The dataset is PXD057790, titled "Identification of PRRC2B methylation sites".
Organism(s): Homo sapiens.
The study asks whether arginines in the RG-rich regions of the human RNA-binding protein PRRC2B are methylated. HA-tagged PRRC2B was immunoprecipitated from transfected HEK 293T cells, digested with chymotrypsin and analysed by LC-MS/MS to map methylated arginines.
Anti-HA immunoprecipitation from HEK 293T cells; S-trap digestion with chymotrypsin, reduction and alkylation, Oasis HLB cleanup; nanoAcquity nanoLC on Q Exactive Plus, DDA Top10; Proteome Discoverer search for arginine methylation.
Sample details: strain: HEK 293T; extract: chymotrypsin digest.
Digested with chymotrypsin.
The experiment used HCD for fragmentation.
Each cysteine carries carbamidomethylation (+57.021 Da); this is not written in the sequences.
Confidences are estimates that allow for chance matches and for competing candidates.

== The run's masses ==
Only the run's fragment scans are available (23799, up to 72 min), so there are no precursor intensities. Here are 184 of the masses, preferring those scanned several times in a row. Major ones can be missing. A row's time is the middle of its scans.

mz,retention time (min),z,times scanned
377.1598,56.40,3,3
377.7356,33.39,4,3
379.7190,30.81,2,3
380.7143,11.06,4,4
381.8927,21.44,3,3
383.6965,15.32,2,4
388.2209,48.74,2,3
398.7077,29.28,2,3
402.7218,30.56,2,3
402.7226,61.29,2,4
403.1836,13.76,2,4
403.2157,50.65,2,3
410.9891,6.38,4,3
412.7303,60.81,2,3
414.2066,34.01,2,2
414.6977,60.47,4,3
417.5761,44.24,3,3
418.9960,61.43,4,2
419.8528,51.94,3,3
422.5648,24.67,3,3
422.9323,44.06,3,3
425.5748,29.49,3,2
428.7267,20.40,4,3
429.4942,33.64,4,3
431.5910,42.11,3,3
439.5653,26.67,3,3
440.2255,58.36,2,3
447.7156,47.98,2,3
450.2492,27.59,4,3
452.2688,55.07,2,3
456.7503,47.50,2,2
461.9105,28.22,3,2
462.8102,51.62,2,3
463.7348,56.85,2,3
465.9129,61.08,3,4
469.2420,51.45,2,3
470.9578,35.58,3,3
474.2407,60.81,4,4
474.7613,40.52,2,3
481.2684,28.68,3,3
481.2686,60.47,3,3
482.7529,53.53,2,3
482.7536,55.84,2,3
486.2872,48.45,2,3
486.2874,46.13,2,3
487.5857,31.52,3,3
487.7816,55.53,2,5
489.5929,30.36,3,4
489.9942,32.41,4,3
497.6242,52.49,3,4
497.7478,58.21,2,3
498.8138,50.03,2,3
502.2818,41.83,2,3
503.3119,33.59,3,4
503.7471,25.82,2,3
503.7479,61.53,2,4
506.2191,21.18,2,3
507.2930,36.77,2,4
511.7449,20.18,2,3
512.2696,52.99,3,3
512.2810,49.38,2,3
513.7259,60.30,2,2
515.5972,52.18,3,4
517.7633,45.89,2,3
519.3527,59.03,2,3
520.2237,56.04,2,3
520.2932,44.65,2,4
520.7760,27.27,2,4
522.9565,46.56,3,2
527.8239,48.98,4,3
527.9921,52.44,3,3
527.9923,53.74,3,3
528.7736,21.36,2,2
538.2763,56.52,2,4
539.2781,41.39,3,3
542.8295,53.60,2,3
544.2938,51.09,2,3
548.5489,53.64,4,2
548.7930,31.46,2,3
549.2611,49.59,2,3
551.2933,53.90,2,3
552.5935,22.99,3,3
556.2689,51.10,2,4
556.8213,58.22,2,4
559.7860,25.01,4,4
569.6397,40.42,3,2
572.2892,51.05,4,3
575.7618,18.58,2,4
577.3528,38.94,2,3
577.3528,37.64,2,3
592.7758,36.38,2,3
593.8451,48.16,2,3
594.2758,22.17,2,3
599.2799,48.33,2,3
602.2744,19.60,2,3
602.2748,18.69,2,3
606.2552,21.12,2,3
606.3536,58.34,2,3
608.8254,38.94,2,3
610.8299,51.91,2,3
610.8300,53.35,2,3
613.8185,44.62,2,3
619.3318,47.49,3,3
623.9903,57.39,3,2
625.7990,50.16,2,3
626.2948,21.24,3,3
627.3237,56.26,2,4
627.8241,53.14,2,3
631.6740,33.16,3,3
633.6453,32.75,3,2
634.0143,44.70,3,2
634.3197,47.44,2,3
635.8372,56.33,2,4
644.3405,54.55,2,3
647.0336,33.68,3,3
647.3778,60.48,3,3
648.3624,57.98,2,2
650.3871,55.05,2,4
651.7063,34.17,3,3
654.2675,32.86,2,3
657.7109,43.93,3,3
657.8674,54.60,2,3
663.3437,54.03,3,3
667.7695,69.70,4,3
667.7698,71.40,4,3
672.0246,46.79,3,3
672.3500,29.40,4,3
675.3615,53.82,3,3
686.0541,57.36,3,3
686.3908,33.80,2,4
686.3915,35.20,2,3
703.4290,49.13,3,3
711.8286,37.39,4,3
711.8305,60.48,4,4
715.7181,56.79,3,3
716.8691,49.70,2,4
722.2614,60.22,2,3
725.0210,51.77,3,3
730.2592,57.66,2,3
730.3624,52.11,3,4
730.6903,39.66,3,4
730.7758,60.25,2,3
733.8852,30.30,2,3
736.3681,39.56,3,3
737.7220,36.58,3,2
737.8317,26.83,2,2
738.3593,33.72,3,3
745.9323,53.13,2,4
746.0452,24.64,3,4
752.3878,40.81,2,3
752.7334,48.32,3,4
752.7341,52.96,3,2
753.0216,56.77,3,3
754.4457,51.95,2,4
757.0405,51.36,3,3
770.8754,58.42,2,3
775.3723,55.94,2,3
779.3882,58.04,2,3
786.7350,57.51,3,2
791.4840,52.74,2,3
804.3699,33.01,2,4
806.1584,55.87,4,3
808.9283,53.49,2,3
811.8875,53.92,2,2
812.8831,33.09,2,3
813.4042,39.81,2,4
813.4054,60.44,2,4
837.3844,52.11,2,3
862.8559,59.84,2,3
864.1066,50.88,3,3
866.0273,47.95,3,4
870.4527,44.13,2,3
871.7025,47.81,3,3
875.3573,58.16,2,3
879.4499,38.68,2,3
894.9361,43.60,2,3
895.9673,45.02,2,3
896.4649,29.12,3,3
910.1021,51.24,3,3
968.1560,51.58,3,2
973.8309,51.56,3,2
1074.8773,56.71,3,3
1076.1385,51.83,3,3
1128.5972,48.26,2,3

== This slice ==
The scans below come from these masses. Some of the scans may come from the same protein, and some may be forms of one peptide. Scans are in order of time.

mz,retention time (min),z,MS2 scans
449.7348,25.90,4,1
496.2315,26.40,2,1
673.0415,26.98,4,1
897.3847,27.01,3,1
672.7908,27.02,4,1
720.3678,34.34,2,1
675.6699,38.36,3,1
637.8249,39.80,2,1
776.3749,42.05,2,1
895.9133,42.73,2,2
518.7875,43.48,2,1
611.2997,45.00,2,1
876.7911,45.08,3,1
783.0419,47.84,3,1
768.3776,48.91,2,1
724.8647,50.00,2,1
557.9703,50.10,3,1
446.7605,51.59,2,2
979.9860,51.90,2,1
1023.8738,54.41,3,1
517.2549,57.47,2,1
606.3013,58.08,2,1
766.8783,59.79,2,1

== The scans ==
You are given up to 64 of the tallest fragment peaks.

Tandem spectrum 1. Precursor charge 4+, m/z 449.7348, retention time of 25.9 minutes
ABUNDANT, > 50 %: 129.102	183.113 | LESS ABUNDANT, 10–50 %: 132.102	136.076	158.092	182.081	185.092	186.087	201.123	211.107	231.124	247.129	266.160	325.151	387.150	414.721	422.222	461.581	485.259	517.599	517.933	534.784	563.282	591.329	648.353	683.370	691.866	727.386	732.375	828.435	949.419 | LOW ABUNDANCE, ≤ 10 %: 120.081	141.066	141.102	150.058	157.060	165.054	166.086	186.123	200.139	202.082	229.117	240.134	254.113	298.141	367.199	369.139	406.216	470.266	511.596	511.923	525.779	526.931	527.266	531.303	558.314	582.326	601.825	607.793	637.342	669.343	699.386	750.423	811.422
Assignment: EVNASNLEKQTSKGKY
Certainty: confident
Competing matches: n/a
Peak identities: a2 201.123; Y immonium 136.076; y12++ 691.866; y1 182.081; y12+++ 461.581; b2-H2O 211.107; y11++ 648.353; y13+++ 485.259; b3-H2O 325.151; y10++ 591.329; y6 683.370; y9++ 534.784; y13++ 727.386; y3 367.199; y8++ 470.266; y5 582.326; y7 811.422; b2 229.117; y7++ 406.216; y9-H2O++ 525.779

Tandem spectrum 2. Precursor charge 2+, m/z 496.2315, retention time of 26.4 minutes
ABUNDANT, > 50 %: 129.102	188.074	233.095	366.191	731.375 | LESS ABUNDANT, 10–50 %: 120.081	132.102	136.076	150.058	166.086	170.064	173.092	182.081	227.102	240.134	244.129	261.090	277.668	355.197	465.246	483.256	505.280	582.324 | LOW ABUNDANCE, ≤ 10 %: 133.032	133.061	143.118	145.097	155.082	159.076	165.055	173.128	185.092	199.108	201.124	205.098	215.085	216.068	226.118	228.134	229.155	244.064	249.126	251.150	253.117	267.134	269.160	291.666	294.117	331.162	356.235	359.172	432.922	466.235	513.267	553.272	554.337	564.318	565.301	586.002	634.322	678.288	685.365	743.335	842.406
Assignment: MEPEKQVM
Certainty: confident
Competing matches: n/a
Peak identities: a2 233.095; y6++ 366.191; y6 731.375; b2 261.090; int PEKQV 582.324; int PEKQ 483.256; y1 150.058; int PEK 355.197; y4 505.280; y2 249.126; y5 634.322; b6 743.335; y3-H2O 359.172; b7 842.406

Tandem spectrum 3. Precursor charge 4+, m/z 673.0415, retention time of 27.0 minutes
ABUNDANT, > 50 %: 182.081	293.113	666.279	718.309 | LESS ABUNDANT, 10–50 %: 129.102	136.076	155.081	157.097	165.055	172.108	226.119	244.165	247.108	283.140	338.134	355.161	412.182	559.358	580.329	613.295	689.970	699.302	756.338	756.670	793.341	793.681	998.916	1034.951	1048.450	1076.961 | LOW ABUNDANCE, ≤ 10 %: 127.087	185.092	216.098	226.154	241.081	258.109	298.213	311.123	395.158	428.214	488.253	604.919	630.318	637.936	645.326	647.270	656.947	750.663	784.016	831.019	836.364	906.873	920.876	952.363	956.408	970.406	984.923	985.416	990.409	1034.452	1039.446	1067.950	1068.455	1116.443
Assignment: SPKDGQPCMDHDRQTGEGVGPQEY selected as M+1
Certainty: confident
Competing matches: n/a
Peak identities: b20+++ 718.309; y1 182.081; y2-H2O 293.113; b18+++ 666.279; Y immonium 136.076; b20++ 1076.961; b19++ 1048.450; b18++ 998.916; int QP 226.119; b19+++ 699.302; b22+++ 13C 793.681; int GQP 283.140; int GP 155.081; b6 613.295; b22+++ 793.341; b3++ 157.097; int PQE 355.161; int GPQE 412.182; y2 311.123; int GP-CO 127.087; b4 428.214; b17++ 970.406; b20-NH3++ 1068.455; b21+++ 750.663; b2 185.092; b17+++ 647.270; b23+++ 836.364; int PK 226.154; int QE 258.109; b19-H2O++ 1039.446; b18-NH3++ 990.409; b20-H2O++ 1067.950; b10 1116.443

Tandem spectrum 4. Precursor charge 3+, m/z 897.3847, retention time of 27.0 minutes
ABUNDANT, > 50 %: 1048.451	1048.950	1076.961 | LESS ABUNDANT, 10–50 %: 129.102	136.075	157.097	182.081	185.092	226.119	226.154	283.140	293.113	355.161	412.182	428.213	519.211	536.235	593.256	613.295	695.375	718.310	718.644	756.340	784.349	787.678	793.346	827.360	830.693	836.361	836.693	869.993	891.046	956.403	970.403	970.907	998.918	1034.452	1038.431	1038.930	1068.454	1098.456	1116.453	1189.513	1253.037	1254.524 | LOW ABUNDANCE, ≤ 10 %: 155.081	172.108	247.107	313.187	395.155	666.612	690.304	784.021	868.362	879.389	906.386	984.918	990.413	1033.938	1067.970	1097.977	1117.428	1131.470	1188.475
Assignment: SPKDGQPCMDHDRQTGEGVGPQEY selected as M+2
Certainty: probable
Competing matches: n/a
Peak identities: b19++ 13C 1048.950; b19++ 1048.451; b20++ 1076.961; y2-H2O 293.113; y5 593.256; int GPQE 412.182; y4 536.235; int QP 226.119; b6 613.295; y1 182.081; b22++ 1189.513; b17++ 13C 970.907; int PQE 355.161; b3++ 157.097; b18++ 998.918; int GQP 283.140; precursor-NH3+++ 891.046; b4 428.213; b20-NH3++ 1068.454; y18++ 13C 1038.930; b2 185.092; b17++ 970.403; Y immonium 136.075; y4-NH3 519.211; y18++ 1038.431; b10 1116.453; int PK 226.154; int GP 155.081; b3 313.187; y21++ 1188.475; b15-H2O++ 868.362

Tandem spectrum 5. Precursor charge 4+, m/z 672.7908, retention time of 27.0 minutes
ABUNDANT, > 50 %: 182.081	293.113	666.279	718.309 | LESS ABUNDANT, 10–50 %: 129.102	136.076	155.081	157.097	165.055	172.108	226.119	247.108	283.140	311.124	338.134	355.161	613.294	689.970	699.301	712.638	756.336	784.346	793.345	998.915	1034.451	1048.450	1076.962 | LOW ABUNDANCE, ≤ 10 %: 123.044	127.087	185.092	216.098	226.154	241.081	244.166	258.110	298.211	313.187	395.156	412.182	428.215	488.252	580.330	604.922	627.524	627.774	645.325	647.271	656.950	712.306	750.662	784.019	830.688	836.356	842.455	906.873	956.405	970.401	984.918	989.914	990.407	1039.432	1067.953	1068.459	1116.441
Assignment: SPKDGQPCMDHDRQTGEGVGPQEY
Certainty: confident
Competing matches: n/a
Peak identities: b20+++ 718.309; y1 182.081; y2-H2O 293.113; b18+++ 666.279; Y immonium 136.076; b20++ 1076.962; b19++ 1048.450; b18++ 998.915; b19+++ 699.301; int QP 226.119; int GQP 283.140; b22+++ 793.345; b6 613.294; int GP 155.081; int PQE 355.161; y2 311.124; b3++ 157.097; b21+++ 750.662; b17++ 970.401; int GPQE 412.182; b2 185.092; int GP-CO 127.087; b4 428.215; b20-H2O++ 13C 1068.459; b23+++ 836.356; b17+++ 647.271; b18-NH3++ 990.407; int PK 226.154; b3 313.187; b20-H2O++ 1067.953; int QE 258.110; b10 1116.441

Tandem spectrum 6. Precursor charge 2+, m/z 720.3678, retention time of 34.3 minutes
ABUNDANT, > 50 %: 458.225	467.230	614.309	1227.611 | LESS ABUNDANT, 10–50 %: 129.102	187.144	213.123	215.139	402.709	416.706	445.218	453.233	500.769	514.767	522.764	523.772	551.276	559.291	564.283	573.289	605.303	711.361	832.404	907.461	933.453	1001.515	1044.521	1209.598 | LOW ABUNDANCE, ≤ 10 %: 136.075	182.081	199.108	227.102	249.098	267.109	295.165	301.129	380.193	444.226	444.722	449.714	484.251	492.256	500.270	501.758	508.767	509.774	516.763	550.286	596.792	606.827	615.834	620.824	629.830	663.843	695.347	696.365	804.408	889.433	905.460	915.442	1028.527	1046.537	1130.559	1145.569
Assignment: [+42.0106]-AVPETRPNHTIY
Certainty: confident
Competing matches: n/a
Peak identities: y10 1227.611; y10++ 614.309; b10++ 573.289; b10-H2O++ 564.283; y10-H2O++ 605.303; b2 213.123; b9++ 522.764; y8 1001.515; int TI-CO 187.144; b9 1044.521; b8 907.461; int TI 215.139; precursor-H2O++ 711.361; y10-H2O 1209.598; y2 295.165; b11-H2O++ 620.824; y9 1130.559; b6 696.365; int PE 227.102; y1 182.081; b11++ 629.830; y11++ 663.843; int PETR 484.251; Y immonium 136.075; b10 1145.569; int PE-CO 199.108; int PETRPN 695.347; y8-H2O++ 492.256

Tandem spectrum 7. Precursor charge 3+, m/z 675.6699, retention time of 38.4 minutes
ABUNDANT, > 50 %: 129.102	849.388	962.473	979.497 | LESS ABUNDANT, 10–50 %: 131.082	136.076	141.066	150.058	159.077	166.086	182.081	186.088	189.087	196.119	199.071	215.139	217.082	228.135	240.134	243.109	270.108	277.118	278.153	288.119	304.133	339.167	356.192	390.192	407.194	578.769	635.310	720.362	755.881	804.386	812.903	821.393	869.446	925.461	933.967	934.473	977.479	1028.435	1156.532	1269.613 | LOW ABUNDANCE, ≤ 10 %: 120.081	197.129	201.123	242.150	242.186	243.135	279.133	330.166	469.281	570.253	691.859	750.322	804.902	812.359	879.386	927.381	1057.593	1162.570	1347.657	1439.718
Assignment: ASELNAGIIKTDQNYEKM
Certainty: confident
Competing matches: n/a
Peak identities: y14++ 812.903; b3-H2O 270.108; y16++ 13C 934.473; y15++ 869.446; y2 278.153; y12++ 720.362; b2 159.077; y13++ 755.881; b3 288.119; a2 131.082; y8 1028.435; y9 1156.532; b2-H2O 141.066; y10 1269.613; Y immonium 136.076; y16++ 933.967; int SE 217.082; int LNAG 356.192; int SE-H2O 199.071; int QN 243.109; int NA 186.088; int EL-CO 215.139; y1 150.058; y9++ 578.769; y10++ 635.310; y14-NH3++ 804.386; y17++ 977.479; y3 407.194; y16-NH3++ 925.461; int SE-CO 189.087; int LN 228.135; y4-NH3++ 277.118; int EL 243.135; int IK 242.186; y12 1439.718; y4 570.253; y7 927.381; y6 812.359; int SEL 330.166; int AGI 242.150

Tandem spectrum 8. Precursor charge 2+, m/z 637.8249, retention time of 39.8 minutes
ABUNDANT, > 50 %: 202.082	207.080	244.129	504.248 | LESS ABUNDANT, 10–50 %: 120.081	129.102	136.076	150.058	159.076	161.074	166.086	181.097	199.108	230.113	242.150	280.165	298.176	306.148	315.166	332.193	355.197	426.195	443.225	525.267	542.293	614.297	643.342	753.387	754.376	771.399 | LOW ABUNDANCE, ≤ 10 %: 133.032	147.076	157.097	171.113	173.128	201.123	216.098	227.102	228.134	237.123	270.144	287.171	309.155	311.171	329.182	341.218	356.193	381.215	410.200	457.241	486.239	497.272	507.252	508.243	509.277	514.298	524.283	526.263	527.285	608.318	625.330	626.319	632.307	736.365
Assignment: SNLQVTQPTVGM
Certainty: confident
Competing matches: n/a
Peak identities: y5 504.248; b2 202.082; y2 207.080; y1 150.058; b3 315.166; b4 443.225; int PT-H2O 181.097; b5 542.293; int PTV-H2O 280.165; y3 306.148; int PT 199.108; int LQ 242.150; b7 771.399; b5-NH3 525.267; int TQ 230.113; int PTV 298.176; b7-NH3 754.376; b7-H2O 753.387; b4-NH3 426.195; b6 643.342; y6-H2O 614.297; int PTVG 355.197; int VG-CO 129.102; int PT-CO 171.113; b6-H2O 625.330; int VT 201.123; b6-NH3 626.319; int QVT-H2O 311.171; int NL 228.134; int QVT 329.182; int VT-CO 173.128; int VG 157.097; a3 287.171; int NLQ 356.193; y5-H2O 486.239; y6 632.307; b5-H2O 524.283; a5 514.298; int LQV 341.218; int QVTQ 457.241

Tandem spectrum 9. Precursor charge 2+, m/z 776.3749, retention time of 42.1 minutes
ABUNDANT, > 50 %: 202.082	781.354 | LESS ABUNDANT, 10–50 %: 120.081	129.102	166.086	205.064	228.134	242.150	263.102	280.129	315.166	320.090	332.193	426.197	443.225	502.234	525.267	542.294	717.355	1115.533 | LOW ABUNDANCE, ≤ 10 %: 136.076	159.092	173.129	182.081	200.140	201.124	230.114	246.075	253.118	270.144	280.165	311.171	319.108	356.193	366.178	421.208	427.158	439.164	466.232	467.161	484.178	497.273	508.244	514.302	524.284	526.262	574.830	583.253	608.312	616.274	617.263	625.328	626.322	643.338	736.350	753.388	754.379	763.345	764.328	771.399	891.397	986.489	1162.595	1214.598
Compared with scan 8, the neutral mass is about 277.10 Da heavier. Shared peaks include that scan's b2, b3, b4, b5, b6 and b7. Moved by the same mass: scan 8's y3 to 583.253 (y5 here), y5 to 781.354 (y7 here).
Assignment: SNLQVTQPTVGM[+15.9949]NF
Certainty: confident
Competing matches: n/a
Peak identities: y7 781.354; b2 202.082; b3 315.166; b4 443.225; y2 280.129; F immonium 120.081; y7-CH4SO 717.355; b5 542.294; int LQ 242.150; b5-NH3 525.267; b4-NH3 426.197; y1 166.086; y2-NH3 263.102; int GM[+15.9949] 205.064; int NL 228.134; int PTVGM[+15.9949] 502.234; y5 583.253; b7-NH3 754.379; int PTVGM[+15.9949]N 616.274; b7-H2O 753.388; y7-NH3 764.328; b7 771.399; b6 643.338; y7-H2O 763.345; int GM[+15.9949]N 319.108; int TQ 230.114; int VT 201.124; int NL-CO 200.140; b6-H2O 625.328; y4-NH3 467.161; int NLQ 356.193; b5-H2O 524.284; int VT-CO 173.129; y8-H2O 891.397

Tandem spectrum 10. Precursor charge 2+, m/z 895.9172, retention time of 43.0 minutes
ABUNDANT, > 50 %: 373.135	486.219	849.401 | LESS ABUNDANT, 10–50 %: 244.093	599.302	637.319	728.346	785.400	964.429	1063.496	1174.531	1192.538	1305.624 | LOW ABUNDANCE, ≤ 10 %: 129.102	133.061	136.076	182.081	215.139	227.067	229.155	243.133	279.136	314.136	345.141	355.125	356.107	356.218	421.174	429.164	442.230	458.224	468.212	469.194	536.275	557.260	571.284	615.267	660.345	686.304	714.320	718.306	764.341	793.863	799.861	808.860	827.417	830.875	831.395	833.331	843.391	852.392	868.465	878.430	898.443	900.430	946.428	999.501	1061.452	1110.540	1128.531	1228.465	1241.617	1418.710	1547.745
Assignment: DQEIIEVDPDTKEM[+15.9949]L
Certainty: probable
Competing matches: n/a
Peak identities: b3 373.135; y7 849.401; b4 486.219; b2 244.093; y10 1192.538; y8 964.429; y11 1305.624; y5 637.319; y9 1063.496; y7-CH4SO 785.400; b5 599.302; b6 728.346; y10-H2O 1174.531; y4 536.275; y2 279.136; y11-CH4SO 1241.617; a4 458.224; b3-NH3 356.107; int EI 243.133; int PDTK 442.230; b2-NH3 227.067; y8-CH4SO 900.430; int PDTKEM[+15.9949] 718.306; y12 1418.710; b4-NH3 469.194; y2-CH4SO 215.139; y7-H2O 831.395; b3-H2O 355.125; int DPDT 429.164; int PDT 314.136; y9-CH4SO 999.501; a3 345.141; int EII 356.218; b4-H2O 468.212; b7 827.417; y13 1547.745

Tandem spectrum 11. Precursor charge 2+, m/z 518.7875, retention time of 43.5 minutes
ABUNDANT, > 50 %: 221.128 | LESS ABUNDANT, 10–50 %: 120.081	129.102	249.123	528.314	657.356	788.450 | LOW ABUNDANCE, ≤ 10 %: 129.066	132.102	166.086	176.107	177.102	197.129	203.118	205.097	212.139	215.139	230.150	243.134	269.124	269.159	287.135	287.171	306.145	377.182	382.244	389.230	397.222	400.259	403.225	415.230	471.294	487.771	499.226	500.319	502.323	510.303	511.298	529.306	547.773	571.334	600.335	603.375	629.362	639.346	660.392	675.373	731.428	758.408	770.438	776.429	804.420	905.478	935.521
Assignment: TFGAGTKLEL
Certainty: confident
Competing matches: n/a
Peak identities: a2 221.128; y8 788.450; b2 249.123; F immonium 120.081; b3 306.145; y6 660.392; int GAGT 287.135; y2-H2O 243.134; y1 132.102; y4 502.323; int FG-CO 177.102; y7 731.428; int FG 205.097; y8-H2O 770.438; int TK 230.150; int GTK 287.171; b9 905.478; int GTK-H2O 269.159; y5 603.375; b8 776.429; y9 935.521; int TK-H2O 212.139; b4 377.182; int GA 129.066

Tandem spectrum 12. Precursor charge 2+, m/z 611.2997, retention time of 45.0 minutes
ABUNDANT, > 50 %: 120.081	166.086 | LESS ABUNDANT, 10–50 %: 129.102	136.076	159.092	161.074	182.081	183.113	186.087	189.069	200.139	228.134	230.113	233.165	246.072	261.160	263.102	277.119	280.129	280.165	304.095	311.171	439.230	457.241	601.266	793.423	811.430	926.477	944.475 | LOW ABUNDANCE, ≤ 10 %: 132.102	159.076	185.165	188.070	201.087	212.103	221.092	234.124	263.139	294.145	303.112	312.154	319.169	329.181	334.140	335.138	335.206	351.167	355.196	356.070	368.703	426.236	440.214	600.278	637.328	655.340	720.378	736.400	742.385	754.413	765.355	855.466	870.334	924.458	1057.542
Assignment: QVTQPTVGMNF
Certainty: confident
Competing matches: n/a
Peak identities: F immonium 120.081; y1 166.086; y2 280.129; y2-NH3 263.102; int TQ 230.113; b4-H2O 439.230; a2 200.139; b2 228.134; int GM 189.069; b8 811.430; b8-H2O 793.423; b4 457.241; int GM-CO 161.074; b3-H2O 311.171; y7 765.355; b6-H2O 637.328; int GMN 303.112; b3 329.181; b7-H2O 736.400; b4-NH3 440.214; b3-NH3 312.154; int PTVGMN 600.278; int VTQP 426.236; int PTVG 355.196; b7 754.413; int TQ-H2O 212.103; b6 655.340; b9-H2O 924.458

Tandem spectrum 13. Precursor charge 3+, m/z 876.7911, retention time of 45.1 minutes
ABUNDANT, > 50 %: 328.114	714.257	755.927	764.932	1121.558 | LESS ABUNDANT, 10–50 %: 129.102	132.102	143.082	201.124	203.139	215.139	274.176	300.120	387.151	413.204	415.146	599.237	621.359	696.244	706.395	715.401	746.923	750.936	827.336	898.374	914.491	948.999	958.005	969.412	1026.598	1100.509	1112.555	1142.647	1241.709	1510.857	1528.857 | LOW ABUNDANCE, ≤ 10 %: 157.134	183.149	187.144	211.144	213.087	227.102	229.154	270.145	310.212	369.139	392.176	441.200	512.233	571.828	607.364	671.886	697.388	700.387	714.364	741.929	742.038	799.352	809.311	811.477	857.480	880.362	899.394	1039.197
Assignment: LTIKEDKGTGVVTSVPSDSPDDIAAL
Certainty: confident
Competing matches: n/a
Peak identities: b22++ 1121.558; int PDD 328.114; b15++ 764.932; b15-H2O++ 755.927; y2 203.139; b15 1528.857; b19++ 958.005; y1 132.102; y11 1100.509; b18++ 914.491; b14++ 715.401; b19-H2O++ 948.999; int PSDS 387.151; int AA 143.082; b14-H2O++ 706.395; int DSPD 415.146; int PSD 300.120; b2 215.139; b12++ 621.359; b22-H2O++ 1112.555; b15-H2O 1510.857; int VT 201.124; y3 274.176; b11 1142.647; b12 1241.709; b6 700.387; b3-H2O 310.212; b13++ 671.886; b11++ 571.828; int PDDIA 512.233; int PDDI 441.200; a2 187.144; int PD 213.087; y7 714.364

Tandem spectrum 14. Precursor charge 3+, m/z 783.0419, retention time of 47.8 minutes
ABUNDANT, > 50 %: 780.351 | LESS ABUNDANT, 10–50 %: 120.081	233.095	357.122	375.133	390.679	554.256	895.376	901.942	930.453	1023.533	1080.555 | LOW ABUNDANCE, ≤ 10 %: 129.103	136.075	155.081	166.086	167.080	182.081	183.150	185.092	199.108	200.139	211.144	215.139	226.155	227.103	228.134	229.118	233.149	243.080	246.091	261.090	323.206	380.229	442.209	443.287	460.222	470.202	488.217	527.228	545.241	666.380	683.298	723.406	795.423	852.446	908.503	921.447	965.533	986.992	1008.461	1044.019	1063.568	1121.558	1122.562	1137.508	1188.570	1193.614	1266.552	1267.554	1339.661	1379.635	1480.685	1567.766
Assignment: EMNLGPPKTLEELDPESREY
Certainty: confident
Competing matches: n/a
Peak identities: y6 780.351; y6++ 390.679; b3-H2O 357.122; y7 895.376; b3 375.133; y4 554.256; y15++ 901.942; y16++ 930.453; a2 233.095; y8 1008.461; y5 683.298; b2 261.090; y9 1137.508; y1 182.081; int NL 228.134; int PPK 323.206; b4-H2O 470.202; int PPKTLE 666.380; Y immonium 136.075; y18++ 1044.019; int NL-CO 200.139; b12 1339.661; int PE 227.103; b2-H2O 243.080; b14 1567.766; y17++ 986.992; y16-H2O++ 921.447; b5-H2O 527.228; int PK 226.155; b4 488.217; a4 460.222; int GP 155.081; y12 1480.685; b5 545.241; int TL 215.139; int MN 246.091; y10 13C 1267.554; int GPPK 380.229; int LD 229.118; y10 1266.552; y11 1379.635; b10-H2O 1063.568; int PE-CO 199.108

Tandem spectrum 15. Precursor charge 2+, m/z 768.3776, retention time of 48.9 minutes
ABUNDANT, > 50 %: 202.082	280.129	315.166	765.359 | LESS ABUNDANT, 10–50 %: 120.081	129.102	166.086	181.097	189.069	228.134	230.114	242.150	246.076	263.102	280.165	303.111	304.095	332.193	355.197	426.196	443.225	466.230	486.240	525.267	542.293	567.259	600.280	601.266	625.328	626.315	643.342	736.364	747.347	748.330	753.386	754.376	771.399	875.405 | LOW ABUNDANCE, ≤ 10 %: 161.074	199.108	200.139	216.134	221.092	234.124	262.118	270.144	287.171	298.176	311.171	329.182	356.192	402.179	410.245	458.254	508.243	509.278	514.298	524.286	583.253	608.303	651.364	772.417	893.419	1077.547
Relative to scan 9, the neutral mass is about 15.99 Da lighter. The peaks in common include scan 9's b2, b3, b4, b5, b6, b7, y1 and y2. Moved by the same mass: that scan's y5 to 567.259, y7 to 765.359.
Assignment: SNLQVTQPTVGMNF
Certainty: confident
Competing matches: n/a
Peak identities: y7 765.359; b2 202.082; y2 280.129; b3 315.166; b4 443.225; F immonium 120.081; b5 542.293; int LQ 242.150; y2-NH3 263.102; b5-NH3 525.267; int PTVGMN 600.280; b7-NH3 754.376; int PTV-H2O 280.165; b7-H2O 753.386; y5 567.259; y1 166.086; b4-NH3 426.196; b7 771.399; int GMN 303.111; int PTVG 355.197; b6-H2O 625.328; int PTVGM 486.240; b6-NH3 626.315; int TQ 230.114; b6 643.342; int GM 189.069; y7-H2O 747.347; y7-NH3 748.330; int NL 228.134; y8-H2O 875.405; int PT-H2O 181.097; int NL-CO 200.139; int QVT-H2O 311.171; int GM-CO 161.074; int PTV 298.176; int NLQ 356.192; int PT 199.108; int VGMN 402.179; b5-H2O 524.286; a3 287.171; int QVT 329.182; y8 893.419; a5 514.298; y2-H2O 262.118

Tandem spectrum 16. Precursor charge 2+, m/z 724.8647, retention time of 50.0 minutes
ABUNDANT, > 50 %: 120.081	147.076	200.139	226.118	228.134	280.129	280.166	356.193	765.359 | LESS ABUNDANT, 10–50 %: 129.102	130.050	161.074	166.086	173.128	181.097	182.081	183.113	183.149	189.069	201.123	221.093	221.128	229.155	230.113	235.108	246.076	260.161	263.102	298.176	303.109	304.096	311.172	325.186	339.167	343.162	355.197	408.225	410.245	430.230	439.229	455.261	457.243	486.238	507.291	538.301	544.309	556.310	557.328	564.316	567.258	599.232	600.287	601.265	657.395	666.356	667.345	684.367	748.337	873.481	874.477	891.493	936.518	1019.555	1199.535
Relative to scan 15, the neutral mass is about 87.03 Da lighter. Recurring here: scan 15's y1, y2, y5 and y7. Moved by the same mass: that scan's b3 to 228.134 (b2 here), b4 to 356.193 (b3 here), b5 to 455.261 (b4 here), b6 to 556.310 (b5 here), b7 to 684.367 (b6 here).
Assignment: NLQVTQPTVGMNF
Certainty: confident
Competing matches: n/a
Peak identities: b3 356.193; y7 765.359; a2 200.139; b2 228.134; F immonium 120.081; int QP 226.118; y2 280.129; int PTV-H2O 280.166; b4 455.261; y2-NH3 263.102; int PTV 298.176; b6 684.367; y1 166.086; b5 556.310; int GM 189.069; b6-NH3 667.345; b5-H2O 538.301; y5 567.258; b6-H2O 666.356; int PTVG 355.197; int VT 201.123; int GMN 303.109; int QVTQ 457.243; b3-NH3 339.167; int TQ 230.113; int VT-H2O 183.113; int PTVGM 486.238; int GM-CO 161.074; int VT-CO 173.128; y7-NH3 748.337

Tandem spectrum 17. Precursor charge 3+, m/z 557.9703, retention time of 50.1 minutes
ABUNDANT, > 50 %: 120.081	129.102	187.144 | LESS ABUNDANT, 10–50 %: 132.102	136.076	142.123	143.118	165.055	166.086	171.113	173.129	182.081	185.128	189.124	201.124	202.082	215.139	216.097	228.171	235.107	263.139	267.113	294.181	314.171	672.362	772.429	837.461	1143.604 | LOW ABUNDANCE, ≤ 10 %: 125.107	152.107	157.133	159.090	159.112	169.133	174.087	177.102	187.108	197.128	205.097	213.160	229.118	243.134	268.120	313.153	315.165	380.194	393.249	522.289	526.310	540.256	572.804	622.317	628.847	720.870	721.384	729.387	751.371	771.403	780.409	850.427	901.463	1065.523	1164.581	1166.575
Assignment: LTNSLELEHIEVKF
Certainty: confident
Competing matches: n/a
Peak identities: F immonium 120.081; a2 187.144; b2 215.139; y1 166.086; y2 294.181; y9 1143.604; y6 772.429; y11++ 672.362; y12++ 729.387; y3++ 197.128; y3 393.249; int NSL 315.165; y12-NH3++ 720.870; y10++ 628.847; y4 522.289; int LEH 380.194

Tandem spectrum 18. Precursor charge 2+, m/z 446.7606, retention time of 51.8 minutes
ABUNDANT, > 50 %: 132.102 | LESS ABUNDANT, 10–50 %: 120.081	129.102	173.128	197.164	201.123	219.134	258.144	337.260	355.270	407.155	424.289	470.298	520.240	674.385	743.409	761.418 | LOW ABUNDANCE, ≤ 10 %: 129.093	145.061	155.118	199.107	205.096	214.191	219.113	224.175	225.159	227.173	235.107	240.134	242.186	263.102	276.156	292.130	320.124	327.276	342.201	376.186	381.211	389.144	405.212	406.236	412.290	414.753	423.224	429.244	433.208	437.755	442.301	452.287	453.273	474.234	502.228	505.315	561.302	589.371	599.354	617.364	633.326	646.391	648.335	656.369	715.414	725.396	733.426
Assignment: KLLDFGSL
Certainty: confident
Competing matches: n/a
Peak identities: y1 132.102; y2 219.134; b7 761.418; b6 674.385; b4 470.298; y3-H2O 258.144; F immonium 120.081; b3 355.270; y2-H2O 201.123; b7-H2O 743.409; y5-H2O 520.240; b3-H2O 337.260; int DFGS 407.155; a7 733.426; b5 617.364; y4-H2O 405.212; b2 242.186; a6 646.391; int GS 145.061; int DF 263.102; int DFG 320.124; int LDFG 433.208; int DF-CO 235.107; precursor-H2O++ 437.755; b4-H2O 452.287; int LLD 342.201; y6-H2O 633.326; int FGS 292.130; a2 214.191; int LDF 376.186; y3 276.156; a5 589.371; y4 423.224; b2-NH3 225.159; b2-H2O 224.175; a3 327.276; b7++ 381.211; a4 442.301; int FG 205.096; int LL 227.173; b4-NH3 453.273; b5-H2O 599.354

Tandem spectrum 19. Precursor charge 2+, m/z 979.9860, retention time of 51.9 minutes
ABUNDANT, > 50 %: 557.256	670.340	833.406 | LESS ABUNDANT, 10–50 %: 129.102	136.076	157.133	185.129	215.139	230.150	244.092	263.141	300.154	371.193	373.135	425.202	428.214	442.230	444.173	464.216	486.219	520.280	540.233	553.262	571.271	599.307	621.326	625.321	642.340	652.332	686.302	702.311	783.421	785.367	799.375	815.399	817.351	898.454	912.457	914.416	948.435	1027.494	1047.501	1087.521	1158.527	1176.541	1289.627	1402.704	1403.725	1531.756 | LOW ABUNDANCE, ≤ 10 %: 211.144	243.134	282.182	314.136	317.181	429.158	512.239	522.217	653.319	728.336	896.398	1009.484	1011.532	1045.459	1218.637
Assignment: ALDQEIIEVDPDTKEML
Certainty: confident
Competing matches: n/a
Peak identities: y7 833.406; b5 557.256; b6 670.340; y11 1289.627; y10 1176.541; int DQE 373.135; int PDTKEM 702.311; y8 948.435; int PDTK 442.230; y5 621.326; int DQ 244.092; b2 185.129; b5-NH3 540.233; y10-H2O 1158.527; y9 1047.501; a2 157.133; b3 300.154; int LDQE 486.219; int PDTKE 571.271; y12 1402.704; b8 912.457; b4 428.214; y4 520.280; y2 263.141; b7 783.421; b6-H2O 652.332; int TK 230.150; y7-H2O 815.399; int EI-CO 215.139; y13 1531.756; int QEI 371.193; int DPDT 429.158; b6-NH3 653.319; b9 1011.532; int EI 243.134; int PDT 314.136

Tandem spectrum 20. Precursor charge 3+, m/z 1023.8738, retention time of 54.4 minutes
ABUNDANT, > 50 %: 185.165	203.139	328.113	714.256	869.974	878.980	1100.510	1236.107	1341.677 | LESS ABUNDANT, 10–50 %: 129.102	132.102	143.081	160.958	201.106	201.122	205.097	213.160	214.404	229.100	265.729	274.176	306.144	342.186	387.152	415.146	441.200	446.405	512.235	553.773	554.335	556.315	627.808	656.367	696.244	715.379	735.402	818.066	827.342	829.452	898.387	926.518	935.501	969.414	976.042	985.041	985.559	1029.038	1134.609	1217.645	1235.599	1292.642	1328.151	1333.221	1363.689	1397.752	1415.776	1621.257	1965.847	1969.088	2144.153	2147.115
Assignment: VLPMLTIKEDKGTGVVTSVPSDSPDDIAAL selected as M+1
Certainty: probable
Competing matches: n/a
Peak identities: y11 1100.510; int PDD 328.113; a2 185.165; b26++ 1341.677; y2 203.139; b2 213.160; b19-H2O++ 976.042; y1 132.102; b22++ 1134.609; b19++ 985.041; b24-H2O++ 1217.645; b18-H2O++ 926.518; int PDDI 441.200; b19 1969.088; int PSDS 387.152; b5 554.335; int DSPD 415.146; int PMLTI 556.315; y3 274.176; int PDDIA 512.235; int LPM 342.186

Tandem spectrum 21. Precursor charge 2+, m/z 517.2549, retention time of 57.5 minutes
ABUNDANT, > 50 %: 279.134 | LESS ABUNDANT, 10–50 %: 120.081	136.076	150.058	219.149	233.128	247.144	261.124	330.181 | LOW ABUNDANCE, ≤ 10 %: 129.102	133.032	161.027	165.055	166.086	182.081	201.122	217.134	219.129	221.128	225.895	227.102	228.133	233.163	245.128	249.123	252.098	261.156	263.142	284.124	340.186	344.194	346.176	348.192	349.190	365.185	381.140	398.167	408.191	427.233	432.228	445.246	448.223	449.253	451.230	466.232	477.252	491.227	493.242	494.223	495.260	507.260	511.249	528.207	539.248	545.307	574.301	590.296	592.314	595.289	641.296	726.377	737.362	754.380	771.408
Assignment: FVTFPYPY
Certainty: confident
Competing matches: n/a
Peak identities: y2 279.134; F immonium 120.081; a2 219.149; b3-H2O 330.181; Y immonium 136.076; y2-H2O 261.124; b2 247.144; int FPY 408.191; b4-H2O 477.252; b3 348.192; y1 182.081; int FP 245.128; int TF 249.123; b5-H2O 574.301; int TF-CO 221.128; int FP-CO 217.134; y4 539.248; int TFP 346.176; b6-H2O 737.362; b5 592.314; b4 495.260; int VTFP 445.246; int VT 201.122

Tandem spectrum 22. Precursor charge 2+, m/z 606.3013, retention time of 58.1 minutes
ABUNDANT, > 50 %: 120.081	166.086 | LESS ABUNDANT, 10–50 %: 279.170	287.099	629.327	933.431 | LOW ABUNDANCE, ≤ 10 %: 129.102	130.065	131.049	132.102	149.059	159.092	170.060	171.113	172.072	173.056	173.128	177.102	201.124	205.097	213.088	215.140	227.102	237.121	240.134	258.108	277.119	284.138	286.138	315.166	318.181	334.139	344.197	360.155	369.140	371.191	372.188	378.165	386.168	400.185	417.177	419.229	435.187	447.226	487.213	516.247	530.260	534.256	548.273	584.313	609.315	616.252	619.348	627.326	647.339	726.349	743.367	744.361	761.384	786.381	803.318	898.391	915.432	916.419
Assignment: IGFETVNGDIF
Certainty: confident
Competing matches: n/a
Peak identities: F immonium 120.081; y1 166.086; b9 933.431; int NGD 287.099; y2 279.170; b6-H2O 629.327; b5-H2O 530.260; int NG 172.072; b4 447.226; int TV 201.124; int FE 277.119; b3 318.181; int GF 205.097; int NGDI 400.185; b5 548.273; b6 647.339; a4 419.229; b2 171.113; int GFE 334.139; int GFET 435.187; int FET-H2O 360.155; b7-NH3 744.361; int TVNG 372.188; int GF-CO 177.102; int VNGD 386.168; int TV-CO 173.128; b7 761.384; int FET 378.165; b7-H2O 743.367; a6 619.348; int GDI 286.138; int TVN 315.166; int GD 173.056

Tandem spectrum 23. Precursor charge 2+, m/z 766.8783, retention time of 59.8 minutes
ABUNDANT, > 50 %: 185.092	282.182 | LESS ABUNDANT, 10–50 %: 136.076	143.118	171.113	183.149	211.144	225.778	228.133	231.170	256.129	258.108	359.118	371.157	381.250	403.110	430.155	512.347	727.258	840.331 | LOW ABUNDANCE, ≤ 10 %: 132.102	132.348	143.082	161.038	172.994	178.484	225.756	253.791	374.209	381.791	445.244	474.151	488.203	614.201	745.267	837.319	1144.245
Assignment: [+42.0106]-AAADGDDSLYPIAVL
Certainty: confident
Competing matches: n/a
Peak identities: b2 185.092; int PIA 282.182; int AAD 258.108; b3 256.129; int PIAV 381.250; int AV 171.113; y2 231.170; y5 512.347; int PI-CO 183.149; b8-H2O 727.258; Y immonium 136.076; int AV-CO 143.118; b4 371.157; a3 228.133; int PI 211.144; b9-H2O 840.331; int ADGD 359.118; int DGDD 403.110; int AA 143.082; int LYP 374.209; y1 132.102; int YPIA 445.244; b8 745.267

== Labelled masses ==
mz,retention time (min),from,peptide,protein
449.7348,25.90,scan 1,EVNASNLEKQTSKGKY,LARS1
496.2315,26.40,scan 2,MEPEKQVM,LARS1
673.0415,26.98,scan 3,SPKDGQPCMDHDRQTGEGVGPQEY selected as M+1,LARS1
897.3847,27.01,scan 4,SPKDGQPCMDHDRQTGEGVGPQEY selected as M+2,LARS1
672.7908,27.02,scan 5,SPKDGQPCMDHDRQTGEGVGPQEY,LARS1
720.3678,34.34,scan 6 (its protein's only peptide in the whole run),[+42.0106]-AVPETRPNHTIY,SNRPA (rests on one peptide)
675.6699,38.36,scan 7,ASELNAGIIKTDQNYEKM,LARS1
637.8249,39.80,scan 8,SNLQVTQPTVGM,RPS17
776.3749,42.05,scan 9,SNLQVTQPTVGM[+15.9949]NF,RPS17
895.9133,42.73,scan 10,DQEIIEVDPDTKEM[+15.9949]L,RPS17
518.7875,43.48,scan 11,TFGAGTKLEL,-
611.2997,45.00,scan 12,QVTQPTVGMNF,RPS17
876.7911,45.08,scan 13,LTIKEDKGTGVVTSVPSDSPDDIAAL,LARS1
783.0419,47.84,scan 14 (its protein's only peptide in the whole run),EMNLGPPKTLEELDPESREY,MRPL54 (rests on one peptide)
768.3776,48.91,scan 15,SNLQVTQPTVGMNF,RPS17
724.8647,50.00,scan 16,NLQVTQPTVGMNF,RPS17
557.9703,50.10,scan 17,LTNSLELEHIEVKF,LARS1
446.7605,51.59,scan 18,KLLDFGSL,RPS17
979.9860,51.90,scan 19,ALDQEIIEVDPDTKEML,RPS17
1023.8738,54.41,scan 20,VLPMLTIKEDKGTGVVTSVPSDSPDDIAAL selected as M+1,LARS1
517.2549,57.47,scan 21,FVTFPYPY,LARS1
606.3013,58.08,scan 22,IGFETVNGDIF,LARS1
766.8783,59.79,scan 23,[+42.0106]-AAADGDDSLYPIAVL,PPP2R1A

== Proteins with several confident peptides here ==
- Scans 1, 2, 3, 4, 5, 7, 13, 17, 20, 21 and 22: 9 peptides of Leucine--tRNA ligase, cytoplasmic (LARS1, Q9P2J5). These scans cover residues 31-54, 241-264, 314-324, 374-403, 508-515, 798-815 and 1027-1040 of its 1176 residues.
- Scans 8, 9, 10, 12, 15, 16, 18 and 19: 7 peptides of Small ribosomal subunit protein eS17 (RPS17, P08708). These scans cover residues 90-128 of its 135 residues.